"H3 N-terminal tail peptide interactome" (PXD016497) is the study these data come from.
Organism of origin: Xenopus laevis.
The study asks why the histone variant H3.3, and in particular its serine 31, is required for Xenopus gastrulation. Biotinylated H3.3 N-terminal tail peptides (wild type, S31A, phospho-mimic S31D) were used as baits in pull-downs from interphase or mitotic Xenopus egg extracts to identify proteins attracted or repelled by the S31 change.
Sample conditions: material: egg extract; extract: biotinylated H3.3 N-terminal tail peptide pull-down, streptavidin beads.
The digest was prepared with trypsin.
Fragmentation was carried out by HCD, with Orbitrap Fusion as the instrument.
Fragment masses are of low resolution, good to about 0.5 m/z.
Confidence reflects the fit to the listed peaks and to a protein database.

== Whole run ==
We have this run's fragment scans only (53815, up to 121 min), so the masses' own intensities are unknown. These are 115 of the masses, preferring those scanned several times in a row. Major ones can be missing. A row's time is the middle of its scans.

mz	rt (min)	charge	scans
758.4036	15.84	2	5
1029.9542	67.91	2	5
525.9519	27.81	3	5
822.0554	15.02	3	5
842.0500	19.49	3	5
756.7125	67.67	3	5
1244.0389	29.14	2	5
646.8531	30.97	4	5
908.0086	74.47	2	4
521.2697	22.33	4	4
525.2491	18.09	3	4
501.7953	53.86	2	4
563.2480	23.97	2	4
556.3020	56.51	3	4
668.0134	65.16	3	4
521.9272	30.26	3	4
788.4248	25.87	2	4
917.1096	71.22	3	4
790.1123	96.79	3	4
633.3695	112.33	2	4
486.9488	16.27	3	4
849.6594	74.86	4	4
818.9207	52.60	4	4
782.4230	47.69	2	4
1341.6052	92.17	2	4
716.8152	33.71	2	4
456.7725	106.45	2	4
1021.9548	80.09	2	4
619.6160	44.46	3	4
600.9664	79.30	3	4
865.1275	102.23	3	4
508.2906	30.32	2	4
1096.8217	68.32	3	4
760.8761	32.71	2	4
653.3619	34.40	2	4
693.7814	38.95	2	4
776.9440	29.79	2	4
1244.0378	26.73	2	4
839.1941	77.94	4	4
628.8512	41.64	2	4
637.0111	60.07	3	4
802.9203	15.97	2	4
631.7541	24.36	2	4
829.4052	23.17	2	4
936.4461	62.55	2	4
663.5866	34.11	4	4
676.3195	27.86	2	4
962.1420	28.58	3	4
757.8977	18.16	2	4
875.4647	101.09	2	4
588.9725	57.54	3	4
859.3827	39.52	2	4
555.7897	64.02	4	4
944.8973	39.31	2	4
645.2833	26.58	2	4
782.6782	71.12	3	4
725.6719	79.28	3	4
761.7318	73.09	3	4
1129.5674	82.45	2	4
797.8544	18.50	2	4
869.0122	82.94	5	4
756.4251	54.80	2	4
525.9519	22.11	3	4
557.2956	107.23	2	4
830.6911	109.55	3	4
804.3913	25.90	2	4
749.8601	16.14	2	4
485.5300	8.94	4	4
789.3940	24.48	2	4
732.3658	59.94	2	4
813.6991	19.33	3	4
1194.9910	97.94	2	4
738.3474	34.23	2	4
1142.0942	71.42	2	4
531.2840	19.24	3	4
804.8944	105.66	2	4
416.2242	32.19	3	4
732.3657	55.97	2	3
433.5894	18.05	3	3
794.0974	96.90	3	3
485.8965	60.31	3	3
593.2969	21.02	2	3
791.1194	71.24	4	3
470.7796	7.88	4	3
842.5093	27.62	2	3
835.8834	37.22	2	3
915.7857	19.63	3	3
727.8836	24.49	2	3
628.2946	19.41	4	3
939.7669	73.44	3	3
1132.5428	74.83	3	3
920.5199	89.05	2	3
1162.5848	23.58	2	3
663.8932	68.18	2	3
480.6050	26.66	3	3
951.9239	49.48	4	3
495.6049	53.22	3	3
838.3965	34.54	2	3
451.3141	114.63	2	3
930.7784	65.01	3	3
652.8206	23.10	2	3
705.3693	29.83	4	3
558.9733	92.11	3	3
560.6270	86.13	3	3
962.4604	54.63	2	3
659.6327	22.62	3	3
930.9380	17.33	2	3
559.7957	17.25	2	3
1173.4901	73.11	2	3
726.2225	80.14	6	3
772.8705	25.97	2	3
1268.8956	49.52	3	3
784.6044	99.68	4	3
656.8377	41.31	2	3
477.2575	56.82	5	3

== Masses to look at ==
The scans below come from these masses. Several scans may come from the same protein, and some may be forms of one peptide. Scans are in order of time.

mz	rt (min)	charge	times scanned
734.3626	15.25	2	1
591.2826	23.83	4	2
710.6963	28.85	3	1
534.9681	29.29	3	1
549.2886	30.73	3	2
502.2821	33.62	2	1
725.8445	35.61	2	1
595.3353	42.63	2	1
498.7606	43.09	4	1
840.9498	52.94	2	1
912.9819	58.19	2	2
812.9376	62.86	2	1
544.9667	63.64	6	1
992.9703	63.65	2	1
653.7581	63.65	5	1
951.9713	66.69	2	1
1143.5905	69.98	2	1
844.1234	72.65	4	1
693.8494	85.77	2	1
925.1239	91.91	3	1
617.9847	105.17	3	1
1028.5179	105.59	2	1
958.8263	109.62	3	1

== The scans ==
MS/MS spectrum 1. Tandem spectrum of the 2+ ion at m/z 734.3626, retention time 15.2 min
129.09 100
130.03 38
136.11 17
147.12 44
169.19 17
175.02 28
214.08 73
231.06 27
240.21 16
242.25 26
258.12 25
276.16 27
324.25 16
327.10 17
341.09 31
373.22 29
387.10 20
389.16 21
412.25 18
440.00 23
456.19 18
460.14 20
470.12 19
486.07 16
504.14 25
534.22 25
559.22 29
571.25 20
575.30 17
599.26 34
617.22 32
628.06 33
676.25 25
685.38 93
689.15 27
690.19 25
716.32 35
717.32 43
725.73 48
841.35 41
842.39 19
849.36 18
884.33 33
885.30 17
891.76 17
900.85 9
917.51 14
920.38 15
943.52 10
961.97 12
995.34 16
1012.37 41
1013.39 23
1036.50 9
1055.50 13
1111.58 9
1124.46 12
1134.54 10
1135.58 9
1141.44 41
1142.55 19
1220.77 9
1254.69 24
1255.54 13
Explained peaks: 175.02 is y1; 214.08 is b2; 258.12 is y2-H2O; 276.16 is y2; 327.10 is b3; 389.16 is y3; 456.19 is b4; 460.14 is y4; 571.25 is y10++; 575.30 is y5; 628.06 is y11++; 725.73 is parent-H2O++; 884.33 is y8; 885.30 is y8 M+1; 995.34 is y9-NH3; 1012.37 is y9; 1013.39 is y9 M+1; 1124.46 is y10-NH3; 1141.44 is y10; 1142.55 is y10 M+1
Top hit: VNLEQDGHDALTR (prob. 85%); VNIEQDGHDALTR (prob. 15%)
The sequence fits with Ile and with Leu.

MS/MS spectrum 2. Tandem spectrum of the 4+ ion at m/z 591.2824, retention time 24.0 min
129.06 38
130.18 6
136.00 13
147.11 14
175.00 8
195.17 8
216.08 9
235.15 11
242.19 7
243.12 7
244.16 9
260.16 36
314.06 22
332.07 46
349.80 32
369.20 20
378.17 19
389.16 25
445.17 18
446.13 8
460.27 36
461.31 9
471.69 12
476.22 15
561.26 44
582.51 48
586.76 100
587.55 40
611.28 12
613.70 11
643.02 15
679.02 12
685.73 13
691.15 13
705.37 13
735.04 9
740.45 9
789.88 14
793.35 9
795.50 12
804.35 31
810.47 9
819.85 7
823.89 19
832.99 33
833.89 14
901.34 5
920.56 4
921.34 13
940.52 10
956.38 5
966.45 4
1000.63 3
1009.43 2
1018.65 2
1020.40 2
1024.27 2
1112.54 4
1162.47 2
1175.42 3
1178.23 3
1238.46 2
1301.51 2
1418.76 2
Explained peaks: 129.06 is y1-H2O; 136.00 is immonium Y; 147.11 is y1; 195.17 is y3++; 242.19 is b3++; 244.16 is y2-NH3; 389.16 is y3; 460.27 is y4; 461.31 is y4 M+1; 561.26 is y15+++; 643.02 is b10++; 793.35 is b6-NH3 or b13++; 810.47 is b6; 940.52 is y17++; 1018.65 is y18++; 1024.27 is b8
Top hit: YYRPTEVDFLQGDCSQAKNK (prob. 90%)

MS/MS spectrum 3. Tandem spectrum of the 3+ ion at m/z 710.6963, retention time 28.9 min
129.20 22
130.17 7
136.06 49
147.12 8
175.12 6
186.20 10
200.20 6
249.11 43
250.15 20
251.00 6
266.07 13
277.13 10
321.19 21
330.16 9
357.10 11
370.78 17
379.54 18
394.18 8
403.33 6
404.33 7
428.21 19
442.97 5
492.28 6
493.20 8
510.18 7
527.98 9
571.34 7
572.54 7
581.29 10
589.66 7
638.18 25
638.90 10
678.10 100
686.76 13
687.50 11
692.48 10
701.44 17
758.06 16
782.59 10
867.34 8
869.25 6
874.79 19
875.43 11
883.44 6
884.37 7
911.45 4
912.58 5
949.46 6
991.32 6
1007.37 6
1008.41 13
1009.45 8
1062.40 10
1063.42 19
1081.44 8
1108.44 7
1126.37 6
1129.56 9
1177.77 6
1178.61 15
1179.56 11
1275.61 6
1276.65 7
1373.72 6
Explained peaks: 129.20 is y1-H2O; 147.12 is y1; 249.11 is b2-NH3; 266.07 is b2; 330.16 is b5++; 357.10 is y3-NH3; 379.54 is b6++; 403.33 is b3; 428.21 is b7++; 589.66 is y11++; 638.18 is y12++; 678.10 is y13-H2O++; 686.76 is y13++; 911.45 is y8; 1081.44 is y10; 1178.61 is y11; 1179.56 is y11 M+1; 1275.61 is y12
Top hit: QHHQQVPPPGLESFSSQVK (prob. 99%)

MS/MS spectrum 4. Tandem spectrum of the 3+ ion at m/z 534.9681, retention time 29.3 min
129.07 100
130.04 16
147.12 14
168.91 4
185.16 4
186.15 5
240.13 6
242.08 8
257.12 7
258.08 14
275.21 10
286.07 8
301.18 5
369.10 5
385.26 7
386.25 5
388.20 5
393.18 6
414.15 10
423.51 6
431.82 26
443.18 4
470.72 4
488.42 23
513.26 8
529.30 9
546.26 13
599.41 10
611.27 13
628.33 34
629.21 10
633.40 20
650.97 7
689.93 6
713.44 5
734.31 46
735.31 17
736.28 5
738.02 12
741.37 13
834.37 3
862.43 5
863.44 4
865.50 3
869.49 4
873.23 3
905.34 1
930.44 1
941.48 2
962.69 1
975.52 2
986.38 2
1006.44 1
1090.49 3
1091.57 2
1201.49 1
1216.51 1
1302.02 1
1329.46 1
Explained peaks: 129.07 is y1-H2O; 147.12 is y1; 186.15 is b2; 258.08 is y2-NH3; 275.21 is y2; 301.18 is b3; 388.20 is y3; 414.15 is b4; 431.82 is y8++; 488.42 is y9++; 513.26 is b5; 546.26 is y5; 599.41 is b12-H2O++; 611.27 is b6-NH3; 628.33 is b6; 629.21 is b6 M+1; 734.31 is y7; 735.31 is y7 M+1; 738.02 is y14++; 741.37 is b7; 862.43 is y8; 869.49 is b8; 975.52 is y9; 1090.49 is y10; 1091.57 is y10 M+1
Top hit: KGDIVDIKGMGTIQK (prob. 99%)

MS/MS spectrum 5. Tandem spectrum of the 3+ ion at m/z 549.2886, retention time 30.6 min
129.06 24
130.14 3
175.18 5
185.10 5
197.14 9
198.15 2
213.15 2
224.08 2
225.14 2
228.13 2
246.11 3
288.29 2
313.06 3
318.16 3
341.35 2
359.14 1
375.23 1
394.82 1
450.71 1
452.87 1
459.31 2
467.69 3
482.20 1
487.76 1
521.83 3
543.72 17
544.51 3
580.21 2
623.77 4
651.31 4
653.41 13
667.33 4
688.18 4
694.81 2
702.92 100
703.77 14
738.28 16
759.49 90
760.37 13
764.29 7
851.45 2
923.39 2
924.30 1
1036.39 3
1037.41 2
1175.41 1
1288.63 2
Explained peaks: 175.18 is y1; 228.13 is y2-H2O; 246.11 is y2; 341.35 is b3-H2O; 467.69 is b13+++; 543.72 is parent-H2O+++; 580.21 is y11++
Top hit: EKTEDRIASAPTTAR (prob. 80%); something unlisted (prob. 20%)

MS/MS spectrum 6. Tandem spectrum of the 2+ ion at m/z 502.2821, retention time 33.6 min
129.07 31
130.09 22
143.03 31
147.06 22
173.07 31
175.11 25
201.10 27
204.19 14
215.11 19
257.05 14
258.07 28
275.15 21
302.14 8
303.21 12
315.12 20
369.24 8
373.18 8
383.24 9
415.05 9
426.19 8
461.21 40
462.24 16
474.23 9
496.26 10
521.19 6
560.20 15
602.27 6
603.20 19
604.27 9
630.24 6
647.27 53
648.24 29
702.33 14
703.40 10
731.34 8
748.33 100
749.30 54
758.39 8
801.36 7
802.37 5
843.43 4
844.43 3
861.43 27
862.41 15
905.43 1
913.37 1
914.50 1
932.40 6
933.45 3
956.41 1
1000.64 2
Explained peaks: 129.07 is y1-H2O; 143.03 is b2; 147.06 is y1; 257.05 is y2-H2O; 258.07 is y2-NH3; 275.15 is y2; 315.12 is y5-H2O++; 426.19 is b5-H2O; 461.21 is y3; 462.24 is y3 M+1; 560.20 is y4; 630.24 is y5-NH3; 647.27 is y5; 648.24 is y5 M+1; 731.34 is y6-NH3; 748.33 is y6; 749.30 is y6 M+1; 843.43 is y7-H2O; 861.43 is y7; 862.41 is y7 M+1; 914.50 is y8-H2O; 932.40 is y8; 933.45 is y8 M+1
Top hit: AAITSVWQK (prob. 99%)

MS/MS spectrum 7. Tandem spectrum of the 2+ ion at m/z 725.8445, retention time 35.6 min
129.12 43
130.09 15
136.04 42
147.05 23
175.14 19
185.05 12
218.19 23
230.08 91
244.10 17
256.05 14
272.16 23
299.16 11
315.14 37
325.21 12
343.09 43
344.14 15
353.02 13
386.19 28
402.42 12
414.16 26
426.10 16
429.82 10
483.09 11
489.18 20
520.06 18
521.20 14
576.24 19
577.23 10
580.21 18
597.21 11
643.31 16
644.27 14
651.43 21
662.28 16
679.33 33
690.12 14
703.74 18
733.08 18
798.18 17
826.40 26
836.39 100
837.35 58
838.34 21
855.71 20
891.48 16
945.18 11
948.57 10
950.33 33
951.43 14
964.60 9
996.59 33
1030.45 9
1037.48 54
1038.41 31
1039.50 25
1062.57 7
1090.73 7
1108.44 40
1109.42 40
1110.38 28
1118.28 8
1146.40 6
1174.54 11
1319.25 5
Explained peaks: 129.12 is y1-H2O; 136.04 is immonium Y; 147.05 is y1; 218.19 is y2; 230.08 is b3; 299.16 is y3-H2O; 315.14 is a4; 343.09 is b4; 386.19 is a5; 414.16 is b5; 483.09 is b6-H2O; 489.18 is y5; 576.24 is y6; 597.21 is b7-H2O; 836.39 is y8; 837.35 is y8 M+1; 950.33 is y9; 951.43 is y9 M+1; 1037.48 is y10; 1038.41 is y10 M+1; 1108.44 is y11
Top hit: DGGLASNPYSGDVAK (prob. 99%)

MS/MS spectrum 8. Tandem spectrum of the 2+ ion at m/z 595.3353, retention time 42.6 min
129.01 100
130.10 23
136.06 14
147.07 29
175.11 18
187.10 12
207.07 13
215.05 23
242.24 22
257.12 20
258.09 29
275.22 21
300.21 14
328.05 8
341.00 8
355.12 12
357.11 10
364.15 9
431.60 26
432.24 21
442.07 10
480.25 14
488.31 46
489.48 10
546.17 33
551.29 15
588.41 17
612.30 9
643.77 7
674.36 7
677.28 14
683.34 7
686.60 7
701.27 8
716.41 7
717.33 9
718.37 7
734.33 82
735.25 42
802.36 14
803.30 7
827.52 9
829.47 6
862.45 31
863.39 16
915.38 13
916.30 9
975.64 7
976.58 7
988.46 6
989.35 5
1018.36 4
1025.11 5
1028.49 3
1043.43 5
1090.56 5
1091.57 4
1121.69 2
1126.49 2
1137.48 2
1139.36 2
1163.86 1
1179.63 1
Against scan 4, this peptide measures about 413.23 Da lighter. The peaks in common include scan 4's y2, y5, y7, y8, y8++, y9, y9++ and y10. Shifted by that mass: that scan's b6 to 215.05 (b2 here), b7 to 328.05 (b3 here).
Explained peaks: 129.01 is y1-H2O; 147.07 is y1; 187.10 is a2; 215.05 is b2; 257.12 is y2-H2O or b5++; 258.09 is y2-NH3; 275.22 is y2; 300.21 is a3; 328.05 is b3; 431.60 is y8++; 488.31 is y9++; 546.17 is y5; 677.28 is y6; 683.34 is b7-H2O; 701.27 is b7; 716.41 is y7-H2O; 717.33 is y7-NH3; 734.33 is y7; 735.25 is y7 M+1; 802.36 is b8; 803.30 is b8 M+1; 862.45 is y8; 863.39 is y8 M+1; 915.38 is b9; 916.30 is b9 M+1; 975.64 is y9; 1043.43 is b10; 1090.56 is y10; 1091.57 is y10 M+1
Top hit: VDIKGMGTIQK (prob. 99%)

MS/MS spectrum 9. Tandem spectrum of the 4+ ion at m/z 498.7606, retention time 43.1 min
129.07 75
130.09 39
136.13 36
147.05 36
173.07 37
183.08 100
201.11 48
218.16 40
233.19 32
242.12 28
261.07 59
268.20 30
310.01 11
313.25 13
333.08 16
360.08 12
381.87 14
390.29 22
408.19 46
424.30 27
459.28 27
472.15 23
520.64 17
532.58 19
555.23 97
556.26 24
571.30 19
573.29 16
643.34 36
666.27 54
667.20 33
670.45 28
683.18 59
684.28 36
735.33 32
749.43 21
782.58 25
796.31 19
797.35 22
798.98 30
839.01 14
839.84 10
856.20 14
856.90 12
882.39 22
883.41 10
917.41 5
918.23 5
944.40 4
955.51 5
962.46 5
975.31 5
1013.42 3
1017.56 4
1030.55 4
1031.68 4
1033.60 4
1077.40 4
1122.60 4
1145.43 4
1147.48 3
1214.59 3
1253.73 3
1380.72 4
Explained peaks: none
Top hit: no confident match

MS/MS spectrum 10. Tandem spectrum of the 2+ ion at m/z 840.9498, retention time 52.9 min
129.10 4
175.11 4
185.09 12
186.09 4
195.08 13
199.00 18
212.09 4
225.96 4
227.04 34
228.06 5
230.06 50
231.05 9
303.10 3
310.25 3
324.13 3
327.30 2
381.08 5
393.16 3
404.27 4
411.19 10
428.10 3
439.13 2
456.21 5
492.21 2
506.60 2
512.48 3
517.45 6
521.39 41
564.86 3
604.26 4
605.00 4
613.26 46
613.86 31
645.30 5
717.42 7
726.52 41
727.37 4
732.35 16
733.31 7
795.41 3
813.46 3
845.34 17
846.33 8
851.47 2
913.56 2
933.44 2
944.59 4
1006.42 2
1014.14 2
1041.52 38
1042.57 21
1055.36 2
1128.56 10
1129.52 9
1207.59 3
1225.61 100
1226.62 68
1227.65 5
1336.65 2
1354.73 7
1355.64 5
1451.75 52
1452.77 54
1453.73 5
Explained peaks: 175.11 is y1; 212.09 is b2-H2O; 230.06 is b2; 303.10 is y2; 404.27 is y3; 428.10 is a4; 439.13 is b4-NH3; 456.21 is b4; 521.39 is y9++; 564.86 is y10++; 613.26 is y11++; 645.30 is y5; 726.52 is y13++; 732.35 is y6; 733.31 is y6 M+1; 845.34 is y7; 846.33 is y7 M+1; 944.59 is y8; 1041.52 is y9; 1042.57 is y9 M+1; 1128.56 is y10; 1129.52 is y10 M+1; 1207.59 is y11-H2O; 1225.61 is y11; 1226.62 is y11 M+1; 1336.65 is y12-H2O; 1354.73 is y12; 1355.64 is y12 M+1; 1451.75 is y13; 1452.77 is y13 M+1
Top hit: TQPEPSPVLSQLTQR (prob. 99%)

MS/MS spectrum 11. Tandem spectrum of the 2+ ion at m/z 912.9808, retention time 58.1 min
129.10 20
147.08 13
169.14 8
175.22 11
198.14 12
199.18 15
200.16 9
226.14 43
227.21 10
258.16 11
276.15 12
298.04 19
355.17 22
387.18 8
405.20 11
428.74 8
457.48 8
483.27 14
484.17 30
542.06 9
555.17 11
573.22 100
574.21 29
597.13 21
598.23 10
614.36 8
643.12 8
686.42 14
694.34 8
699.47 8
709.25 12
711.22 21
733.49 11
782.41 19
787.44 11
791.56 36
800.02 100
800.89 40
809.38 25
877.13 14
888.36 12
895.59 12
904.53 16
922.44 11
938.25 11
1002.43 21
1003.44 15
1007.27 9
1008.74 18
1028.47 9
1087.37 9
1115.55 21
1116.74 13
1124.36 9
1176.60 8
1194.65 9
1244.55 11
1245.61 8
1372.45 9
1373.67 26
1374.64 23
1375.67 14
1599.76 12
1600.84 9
Explained peaks: 129.10 is y1-H2O; 147.08 is y1; 199.18 is a2; 258.16 is y2-H2O; 276.15 is y2; 387.18 is y3-H2O; 405.20 is y3; 555.17 is y5-H2O; 573.22 is y5; 574.21 is y5 M+1; 686.42 is y6; 787.44 is y7; 800.02 is y14++; 888.36 is y8; 1002.43 is y9; 1003.44 is y9 M+1; 1115.55 is y10; 1116.74 is y10 M+1; 1244.55 is y11; 1245.61 is y11 M+1; 1373.67 is y12; 1374.64 is y12 M+1
Top hit: LLPQEELNTTLPAEEK (prob. 99%)

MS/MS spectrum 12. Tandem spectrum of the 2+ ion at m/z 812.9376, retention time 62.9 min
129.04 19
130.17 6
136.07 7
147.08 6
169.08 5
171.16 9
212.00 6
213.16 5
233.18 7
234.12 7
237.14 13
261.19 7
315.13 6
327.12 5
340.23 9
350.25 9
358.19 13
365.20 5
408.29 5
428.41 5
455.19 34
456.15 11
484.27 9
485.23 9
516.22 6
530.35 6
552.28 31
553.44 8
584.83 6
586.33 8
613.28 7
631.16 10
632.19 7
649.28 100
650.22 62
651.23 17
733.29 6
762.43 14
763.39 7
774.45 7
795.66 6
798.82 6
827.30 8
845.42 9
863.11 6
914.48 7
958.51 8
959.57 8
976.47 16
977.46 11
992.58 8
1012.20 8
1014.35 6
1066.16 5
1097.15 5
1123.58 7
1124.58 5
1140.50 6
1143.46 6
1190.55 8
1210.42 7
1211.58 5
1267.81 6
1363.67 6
Explained peaks: 129.04 is b2; 147.08 is y1; 261.19 is y3; 340.23 is b5-H2O or y4-H2O; 358.19 is y4 or b5; 455.19 is y5; 456.15 is y5 M+1; 484.27 is b7-H2O; 552.28 is y6; 553.44 is y6 M+1; 631.16 is b8-H2O; 649.28 is b8 or y7; 762.43 is y8; 763.39 is y8 M+1; 845.42 is b10-H2O; 976.47 is b11 or y10; 1123.58 is y11; 1124.58 is y11 M+1
Top hit: AGAGTGSFTLLPPPPGGK (prob. 99%)

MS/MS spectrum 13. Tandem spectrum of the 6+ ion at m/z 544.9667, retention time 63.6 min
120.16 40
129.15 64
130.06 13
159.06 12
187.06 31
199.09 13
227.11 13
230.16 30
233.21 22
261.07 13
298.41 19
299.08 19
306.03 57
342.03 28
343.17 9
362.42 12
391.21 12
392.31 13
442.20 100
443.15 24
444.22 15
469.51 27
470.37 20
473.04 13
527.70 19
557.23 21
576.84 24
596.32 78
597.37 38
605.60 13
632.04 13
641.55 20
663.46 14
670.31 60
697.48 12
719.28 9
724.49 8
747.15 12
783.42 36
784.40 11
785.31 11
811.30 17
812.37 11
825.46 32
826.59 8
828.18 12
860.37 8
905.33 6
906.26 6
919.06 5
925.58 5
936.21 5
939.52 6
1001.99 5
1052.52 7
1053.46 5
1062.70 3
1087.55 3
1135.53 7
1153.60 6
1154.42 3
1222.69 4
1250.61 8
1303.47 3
Explained peaks: 120.16 is immonium F; 129.15 is y1-H2O; 576.84 is y10++; 596.32 is y5; 597.37 is y5 M+1; 641.55 is y11++; 663.46 is b6; 724.49 is y6; 811.30 is b14++; 825.46 is y7; 826.59 is y7 M+1; 919.06 is b16++; 936.21 is y16++; 1052.52 is b9; 1053.46 is b9 M+1; 1153.60 is b10; 1154.42 is b10 M+1
Top hit: IGILHENFQTLKPEDTFEDVITKPPVRK (prob. 90%)

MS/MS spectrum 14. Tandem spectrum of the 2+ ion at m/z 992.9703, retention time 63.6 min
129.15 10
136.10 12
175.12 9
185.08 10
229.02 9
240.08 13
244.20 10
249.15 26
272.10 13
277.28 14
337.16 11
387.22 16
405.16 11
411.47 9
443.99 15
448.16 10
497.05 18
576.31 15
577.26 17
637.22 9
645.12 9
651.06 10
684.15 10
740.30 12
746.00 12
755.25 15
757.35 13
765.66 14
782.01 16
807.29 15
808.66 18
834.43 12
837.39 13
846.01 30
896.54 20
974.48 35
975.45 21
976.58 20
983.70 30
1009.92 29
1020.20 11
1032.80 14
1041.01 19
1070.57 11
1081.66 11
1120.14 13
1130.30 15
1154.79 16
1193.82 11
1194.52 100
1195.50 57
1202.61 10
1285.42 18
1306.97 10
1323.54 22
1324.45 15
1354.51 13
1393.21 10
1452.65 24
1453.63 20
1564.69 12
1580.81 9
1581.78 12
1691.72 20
Explained peaks: 136.10 is immonium Y; 175.12 is y1; 249.15 is a2; 272.10 is y2; 277.28 is b2; 387.22 is b3-H2O; 405.16 is b3; 577.26 is y5; 645.12 is b5-NH3; 740.30 is y6; 983.70 is parent-H2O++; 1194.52 is y10; 1195.50 is y10 M+1; 1323.54 is y11; 1324.45 is y11 M+1; 1452.65 is y12; 1453.63 is y12 M+1; 1580.81 is y13; 1691.72 is y14-NH3
Top hit: LYQQEEPEDLYFSAPR (prob. 99%)

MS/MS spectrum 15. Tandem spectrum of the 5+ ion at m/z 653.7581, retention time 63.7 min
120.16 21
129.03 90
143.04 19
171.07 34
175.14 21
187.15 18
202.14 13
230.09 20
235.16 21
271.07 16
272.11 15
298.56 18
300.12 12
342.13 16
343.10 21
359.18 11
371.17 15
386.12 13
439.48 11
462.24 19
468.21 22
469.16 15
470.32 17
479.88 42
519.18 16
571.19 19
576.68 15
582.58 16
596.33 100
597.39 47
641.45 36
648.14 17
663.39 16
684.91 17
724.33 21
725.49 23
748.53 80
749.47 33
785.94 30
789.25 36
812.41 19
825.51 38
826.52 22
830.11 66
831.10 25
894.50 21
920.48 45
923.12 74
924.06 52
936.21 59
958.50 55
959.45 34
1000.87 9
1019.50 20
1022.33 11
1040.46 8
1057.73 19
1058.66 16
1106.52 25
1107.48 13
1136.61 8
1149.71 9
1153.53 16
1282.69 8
The same neutral mass as scan 13, at another charge and at about the same time. Recurring here: scan 13's b6, b10, y5, y6, y7, y11++ and y16++.
Explained peaks: 120.16 is immonium F; 129.03 is y1-H2O; 143.04 is a2; 171.07 is b2; 596.33 is y5; 597.39 is y5 M+1; 641.45 is y11++; 663.39 is b6; 724.33 is y6; 825.51 is y7; 826.52 is y7 M+1; 830.11 is y21+++; 923.12 is b24+++; 936.21 is y16++; 1040.46 is b27+++; 1136.61 is b10-NH3; 1153.53 is b10
Top hit: IGILHENFQTLKPEDTFEDVITKPPVRK (prob. 99%)

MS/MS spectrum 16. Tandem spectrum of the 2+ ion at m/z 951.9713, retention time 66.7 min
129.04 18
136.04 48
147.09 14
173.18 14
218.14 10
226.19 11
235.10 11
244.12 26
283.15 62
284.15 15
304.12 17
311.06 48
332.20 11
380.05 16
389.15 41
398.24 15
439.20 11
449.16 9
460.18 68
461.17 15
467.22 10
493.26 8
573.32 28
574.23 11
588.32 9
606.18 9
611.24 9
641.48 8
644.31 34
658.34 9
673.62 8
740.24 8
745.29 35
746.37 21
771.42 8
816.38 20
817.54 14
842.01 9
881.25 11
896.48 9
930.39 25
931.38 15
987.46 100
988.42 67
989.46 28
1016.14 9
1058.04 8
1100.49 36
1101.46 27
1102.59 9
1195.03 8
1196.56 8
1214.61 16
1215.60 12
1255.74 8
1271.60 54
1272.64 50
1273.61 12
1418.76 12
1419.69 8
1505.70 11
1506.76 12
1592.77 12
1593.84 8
Explained peaks: 129.04 is y1-H2O; 147.09 is y1; 218.14 is y2; 283.15 is a2; 311.06 is b2; 332.20 is y3; 380.05 is b3-H2O; 389.15 is y4; 398.24 is b3; 460.18 is y5; 461.17 is y5 M+1; 467.22 is b4-H2O; 573.32 is y6; 574.23 is y6 M+1; 644.31 is y7; 745.29 is y8; 746.37 is y8 M+1; 816.38 is y9; 930.39 is y10; 931.38 is y10 M+1; 987.46 is y11; 988.42 is y11 M+1; 1100.49 is y12; 1101.46 is y12 M+1; 1196.56 is y13-H2O; 1214.61 is y13; 1215.60 is y13 M+1; 1271.60 is y14; 1272.64 is y14 M+1; 1418.76 is y15; 1419.69 is y15 M+1; 1505.70 is y16; 1506.76 is y16 M+1; 1592.77 is y17; 1593.84 is y17 M+1
Top hit: YFSSFGNLGNATAIAGNAK (prob. 99%)

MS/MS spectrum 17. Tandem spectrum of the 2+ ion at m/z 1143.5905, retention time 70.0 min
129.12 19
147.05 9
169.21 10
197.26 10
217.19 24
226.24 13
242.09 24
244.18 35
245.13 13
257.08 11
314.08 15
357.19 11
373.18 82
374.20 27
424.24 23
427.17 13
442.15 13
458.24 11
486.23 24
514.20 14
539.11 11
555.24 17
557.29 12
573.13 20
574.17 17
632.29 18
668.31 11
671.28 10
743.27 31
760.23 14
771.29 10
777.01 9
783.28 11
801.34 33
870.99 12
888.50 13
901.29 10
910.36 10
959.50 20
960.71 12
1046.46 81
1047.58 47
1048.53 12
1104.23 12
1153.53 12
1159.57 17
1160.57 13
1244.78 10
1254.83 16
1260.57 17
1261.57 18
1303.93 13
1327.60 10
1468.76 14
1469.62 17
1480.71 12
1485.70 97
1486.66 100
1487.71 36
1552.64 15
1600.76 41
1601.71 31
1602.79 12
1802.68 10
Explained peaks: 129.12 is y1-H2O; 147.05 is y1; 217.19 is a2; 245.13 is b2; 257.08 is y2-H2O; 373.18 is b3; 374.20 is b3 M+1; 458.24 is a4; 486.23 is b4; 514.20 is y4-NH3; 555.24 is b5-H2O; 573.13 is b5; 632.29 is y5; 668.31 is b6-H2O; 743.27 is y13++; 760.23 is y6; 783.28 is b7-H2O; 801.34 is b7; 888.50 is y7; 959.50 is y8; 1046.46 is y9; 1047.58 is y9 M+1; 1159.57 is y10; 1160.57 is y10 M+1; 1260.57 is y11; 1327.60 is b12; 1468.76 is y13-NH3; 1485.70 is y13; 1486.66 is y13 M+1; 1600.76 is y14; 1601.71 is y14 M+1
Top hit: MLQLSLDPQTISAQQTQQQK (prob. 99%)

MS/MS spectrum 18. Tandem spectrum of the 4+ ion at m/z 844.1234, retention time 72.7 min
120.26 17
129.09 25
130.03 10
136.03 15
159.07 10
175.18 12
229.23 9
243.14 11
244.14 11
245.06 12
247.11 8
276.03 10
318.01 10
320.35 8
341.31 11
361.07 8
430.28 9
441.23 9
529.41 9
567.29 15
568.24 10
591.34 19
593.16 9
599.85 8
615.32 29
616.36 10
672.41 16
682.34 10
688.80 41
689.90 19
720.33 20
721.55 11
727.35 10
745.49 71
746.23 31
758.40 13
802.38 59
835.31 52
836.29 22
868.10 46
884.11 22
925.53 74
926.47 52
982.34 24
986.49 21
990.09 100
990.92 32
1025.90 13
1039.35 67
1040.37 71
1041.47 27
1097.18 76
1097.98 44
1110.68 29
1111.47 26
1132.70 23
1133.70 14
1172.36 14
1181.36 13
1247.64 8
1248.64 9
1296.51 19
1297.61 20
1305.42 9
Explained peaks: 129.09 is a1; 159.07 is immonium W; 175.18 is y1; 276.03 is y2; 361.07 is y5++; 430.28 is b4; 591.34 is y4 or y10++; 615.32 is b10++; 688.80 is b11++; 720.33 is y5; 745.49 is b12++; 802.38 is b13++; 835.31 is y6; 836.29 is y6 M+1; 868.10 is b14++; 925.53 is b15++; 982.34 is y7; 990.09 is b16++; 1039.35 is y8; 1097.18 is b18++; 1132.70 is b19++; 1181.36 is y10; 1296.51 is y11
Top hit: RTGDQEERQEFINMDEVDAAGFDEEWTR (prob. 99%)

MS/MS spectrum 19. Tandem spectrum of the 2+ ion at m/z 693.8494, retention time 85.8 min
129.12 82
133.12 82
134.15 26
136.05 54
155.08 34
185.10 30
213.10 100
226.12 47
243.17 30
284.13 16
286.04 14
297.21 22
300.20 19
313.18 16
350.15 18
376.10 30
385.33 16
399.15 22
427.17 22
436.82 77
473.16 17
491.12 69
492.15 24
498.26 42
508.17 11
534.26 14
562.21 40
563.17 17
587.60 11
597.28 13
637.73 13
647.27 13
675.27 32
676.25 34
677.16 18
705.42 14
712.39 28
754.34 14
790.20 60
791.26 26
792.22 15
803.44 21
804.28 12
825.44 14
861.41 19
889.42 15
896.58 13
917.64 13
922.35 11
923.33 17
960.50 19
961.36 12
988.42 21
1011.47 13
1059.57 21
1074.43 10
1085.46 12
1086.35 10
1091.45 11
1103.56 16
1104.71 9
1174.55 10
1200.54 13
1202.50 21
Explained peaks: 129.12 is y1-H2O; 136.05 is immonium Y; 185.10 is a2; 213.10 is b2; 284.13 is b3; 399.15 is b4; 508.17 is y4-NH3; 988.42 is y8; 1085.46 is y9-H2O; 1086.35 is y9-H2O M+1; 1103.56 is y9; 1104.71 is y9 M+1; 1174.55 is y10
Top hit: IVADQLC[Trioxidation]AKYSK (prob. 30%); something unlisted (prob. 70%)

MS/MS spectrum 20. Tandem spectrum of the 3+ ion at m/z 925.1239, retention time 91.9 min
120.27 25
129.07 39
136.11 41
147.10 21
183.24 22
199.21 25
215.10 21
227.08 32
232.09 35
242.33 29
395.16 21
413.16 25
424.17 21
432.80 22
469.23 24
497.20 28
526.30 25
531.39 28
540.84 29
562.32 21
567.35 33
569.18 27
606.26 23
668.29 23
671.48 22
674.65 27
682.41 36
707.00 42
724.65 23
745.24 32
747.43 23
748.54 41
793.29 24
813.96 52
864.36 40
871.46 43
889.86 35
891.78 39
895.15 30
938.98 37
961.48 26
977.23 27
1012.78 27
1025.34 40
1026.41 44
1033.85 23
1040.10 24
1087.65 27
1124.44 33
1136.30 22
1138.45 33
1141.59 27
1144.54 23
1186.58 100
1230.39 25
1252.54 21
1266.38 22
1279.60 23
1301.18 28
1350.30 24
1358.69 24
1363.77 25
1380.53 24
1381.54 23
Explained peaks: 136.11 is immonium Y; 147.10 is a2; 215.10 is y2-NH3; 232.09 is y2; 395.16 is y3; 413.16 is b4; 497.20 is b10++; 540.84 is b11++; 747.43 is y13++; 793.29 is b8; 961.48 is b20++; 1025.34 is y9; 1087.65 is y21-H2O++; 1138.45 is y10; 1252.54 is y11; 1279.60 is b14; 1380.53 is y12; 1381.54 is y12 M+1
Top hit: SSHTPAVLEASAGAIQNLCAGNWVYGR isolated at M+1 (prob. 90%)

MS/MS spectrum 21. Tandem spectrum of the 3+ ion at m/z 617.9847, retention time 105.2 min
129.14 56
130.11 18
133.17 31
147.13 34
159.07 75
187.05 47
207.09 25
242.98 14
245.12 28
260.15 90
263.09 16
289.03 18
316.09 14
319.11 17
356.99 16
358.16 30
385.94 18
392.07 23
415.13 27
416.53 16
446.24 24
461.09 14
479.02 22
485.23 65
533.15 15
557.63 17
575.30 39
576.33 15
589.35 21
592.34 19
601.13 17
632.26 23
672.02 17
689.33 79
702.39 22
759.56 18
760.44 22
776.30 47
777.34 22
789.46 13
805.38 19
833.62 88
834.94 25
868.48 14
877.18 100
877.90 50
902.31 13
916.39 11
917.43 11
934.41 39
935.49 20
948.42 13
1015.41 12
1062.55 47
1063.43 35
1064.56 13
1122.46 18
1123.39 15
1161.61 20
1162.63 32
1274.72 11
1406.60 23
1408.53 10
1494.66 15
Explained peaks: 129.14 is y1-H2O; 147.13 is y1; 159.07 is a2; 187.05 is b2; 260.15 is y2; 316.09 is b3-H2O; 358.16 is y3-NH3; 446.24 is y4; 575.30 is y5; 576.33 is y5 M+1; 702.39 is y12++; 805.38 is y7; 833.62 is y14++; 877.18 is y15++; 916.39 is y8-H2O; 934.41 is y8; 935.49 is y8 M+1; 1062.55 is y9; 1063.43 is y9 M+1; 1161.61 is y10; 1274.72 is y11; 1406.60 is b12
Top hit: VSFDELVKEMVEADIK (prob. 99%)

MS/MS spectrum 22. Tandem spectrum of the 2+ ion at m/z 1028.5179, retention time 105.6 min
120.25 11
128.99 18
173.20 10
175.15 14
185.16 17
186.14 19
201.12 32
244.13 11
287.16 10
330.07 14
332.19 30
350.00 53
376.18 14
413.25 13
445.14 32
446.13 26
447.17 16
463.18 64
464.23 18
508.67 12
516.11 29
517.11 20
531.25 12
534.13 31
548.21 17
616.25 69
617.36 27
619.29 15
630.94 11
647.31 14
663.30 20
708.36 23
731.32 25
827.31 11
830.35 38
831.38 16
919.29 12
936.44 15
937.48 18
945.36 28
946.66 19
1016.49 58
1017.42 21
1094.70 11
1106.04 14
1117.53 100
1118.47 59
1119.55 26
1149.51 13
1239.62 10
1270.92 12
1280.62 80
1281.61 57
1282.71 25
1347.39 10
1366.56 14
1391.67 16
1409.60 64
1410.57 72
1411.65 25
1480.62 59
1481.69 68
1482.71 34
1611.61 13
Explained peaks: 175.15 is y1; 201.12 is b2; 330.07 is b3-H2O; 445.14 is b4-H2O; 463.18 is b4; 464.23 is b4 M+1; 508.67 is y10++; 548.21 is a5; 616.25 is y6; 617.36 is y6 M+1; 619.29 is a6; 647.31 is b6; 731.32 is y7; 830.35 is y8; 831.38 is y8 M+1; 945.36 is y9; 1016.49 is y10; 1017.42 is y10 M+1; 1117.53 is y11; 1118.47 is y11 M+1; 1280.62 is y12; 1281.61 is y12 M+1; 1391.67 is y13-H2O; 1409.60 is y13; 1480.62 is y14
Top hit: ISFDLAEYTADVDGLGTLR (prob. 99%)

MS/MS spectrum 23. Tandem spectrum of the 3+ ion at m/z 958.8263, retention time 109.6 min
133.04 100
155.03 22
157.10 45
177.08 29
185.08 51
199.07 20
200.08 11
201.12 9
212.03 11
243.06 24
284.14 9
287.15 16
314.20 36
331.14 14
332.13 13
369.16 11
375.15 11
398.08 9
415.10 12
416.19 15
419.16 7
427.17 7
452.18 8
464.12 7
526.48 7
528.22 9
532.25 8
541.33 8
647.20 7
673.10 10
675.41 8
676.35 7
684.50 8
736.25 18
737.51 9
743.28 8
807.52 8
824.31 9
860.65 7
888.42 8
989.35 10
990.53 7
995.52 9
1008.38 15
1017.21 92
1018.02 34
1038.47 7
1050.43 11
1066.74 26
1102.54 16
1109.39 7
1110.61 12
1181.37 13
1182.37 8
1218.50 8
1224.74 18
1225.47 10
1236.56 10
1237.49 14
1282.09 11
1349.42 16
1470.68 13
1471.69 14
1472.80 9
Explained peaks: 157.10 is a2; 185.08 is b2; 314.20 is b3; 427.17 is b4; 532.25 is y4; 675.41 is y10++; 743.28 is b8; 807.52 is y6; 824.31 is b9-H2O; 860.65 is y13++; 1017.21 is y16++; 1050.43 is y8; 1066.74 is y17++; 1102.54 is y18++; 1181.37 is y20++; 1218.50 is y9-H2O; 1224.74 is y21++; 1236.56 is y9; 1349.42 is y10
Top hit: ALELSGTAVPSELEQLWNEFKEQQK (prob. 99%)

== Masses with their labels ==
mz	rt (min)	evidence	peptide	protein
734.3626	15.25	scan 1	VNLEQDGHDALTR	Hemoglobin subunit beta-2-like (A0A1L8EQ32) (or a close relative)
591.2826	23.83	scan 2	YYRPTEVDFLQGDCSQAKNK	gmds.L
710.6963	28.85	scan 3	QHHQQVPPPGLESFSSQVK	UBA domain-containing protein (A0A974BQT3)
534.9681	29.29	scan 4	KGDIVDIKGMGTIQK	rpl21.L
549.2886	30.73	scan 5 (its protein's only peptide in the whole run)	EKTEDRIASAPTTAR (uncertain)	FHA domain-containing protein (A0A974C1R7), if the peptide is right (rests on one peptide)
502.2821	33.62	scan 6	AAITSVWQK	Hemoglobin subunit beta-2-like (A0A1L8EQ32) (or a close relative)
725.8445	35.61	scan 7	DGGLASNPYSGDVAK	UBA domain-containing protein (A0A974BQT3)
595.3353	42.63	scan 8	VDIKGMGTIQK	rpl21.L
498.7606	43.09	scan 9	unknown	-
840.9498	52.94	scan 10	TQPEPSPVLSQLTQR	UBA domain-containing protein (A0A974BQT3)
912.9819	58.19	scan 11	LLPQEELNTTLPAEEK	ppp6r1.S
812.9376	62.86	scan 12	AGAGTGSFTLLPPPPGGK	a variant or close relative of necap1.S
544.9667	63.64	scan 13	IGILHENFQTLKPEDTFEDVITKPPVRK	dync1li1.L
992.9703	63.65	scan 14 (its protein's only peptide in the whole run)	LYQQEEPEDLYFSAPR	ADP-ribosylation factor GTPase-activating protein 3 (A0A974HQB7) (rests on one peptide)
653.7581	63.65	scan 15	IGILHENFQTLKPEDTFEDVITKPPVRK	dync1li1.L
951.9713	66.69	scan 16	YFSSFGNLGNATAIAGNAK	Hemoglobin subunit beta-2-like (A0A1L8EQ32) (or a close relative)
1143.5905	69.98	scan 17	MLQLSLDPQTISAQQTQQQK	UBA domain-containing protein (A0A974BQT3)
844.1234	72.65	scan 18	RTGDQEERQEFINMDEVDAAGFDEEWTR	mlf2.L
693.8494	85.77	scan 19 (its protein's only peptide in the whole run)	IVADQLC[Trioxidation]AKYSK (only a guess)	ist1.L, if the peptide is right (rests on one peptide)
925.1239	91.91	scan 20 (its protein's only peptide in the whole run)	SSHTPAVLEASAGAIQNLCAGNWVYGR isolated at M+1	ctnnd1 (rests on one peptide)
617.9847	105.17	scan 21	VSFDELVKEMVEADIK	a variant or close relative of gmds.L
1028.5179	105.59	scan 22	ISFDLAEYTADVDGLGTLR	gmds.L
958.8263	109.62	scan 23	ALELSGTAVPSELEQLWNEFKEQQK	ddx46.L

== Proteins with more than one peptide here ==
- Scans 1, 6 and 16: 3 peptides of Hemoglobin subunit beta-2-like (LOC108703093, A0A1L8EQ32). These scans cover residues 10-31 and 42-60 of its 147 residues.
- Scans 2, 21 and 22: 3 peptides of GDP-mannose 4,6 dehydratase (gmds.L, Q8AVI1) or of its close relatives.
- Scans 3, 7, 10 and 17: 4 peptides of UBA domain-containing protein (XELAEV_18000138mg, A0A974BQT3). These scans cover residues 479-512, 528-547 and 916-930 of its 1184 residues.
- Scans 4 and 8: 2 peptides of Large ribosomal subunit protein eL21 (rpl21.L, Q7SZB3). These scans cover residues 36-50 of its 160 residues.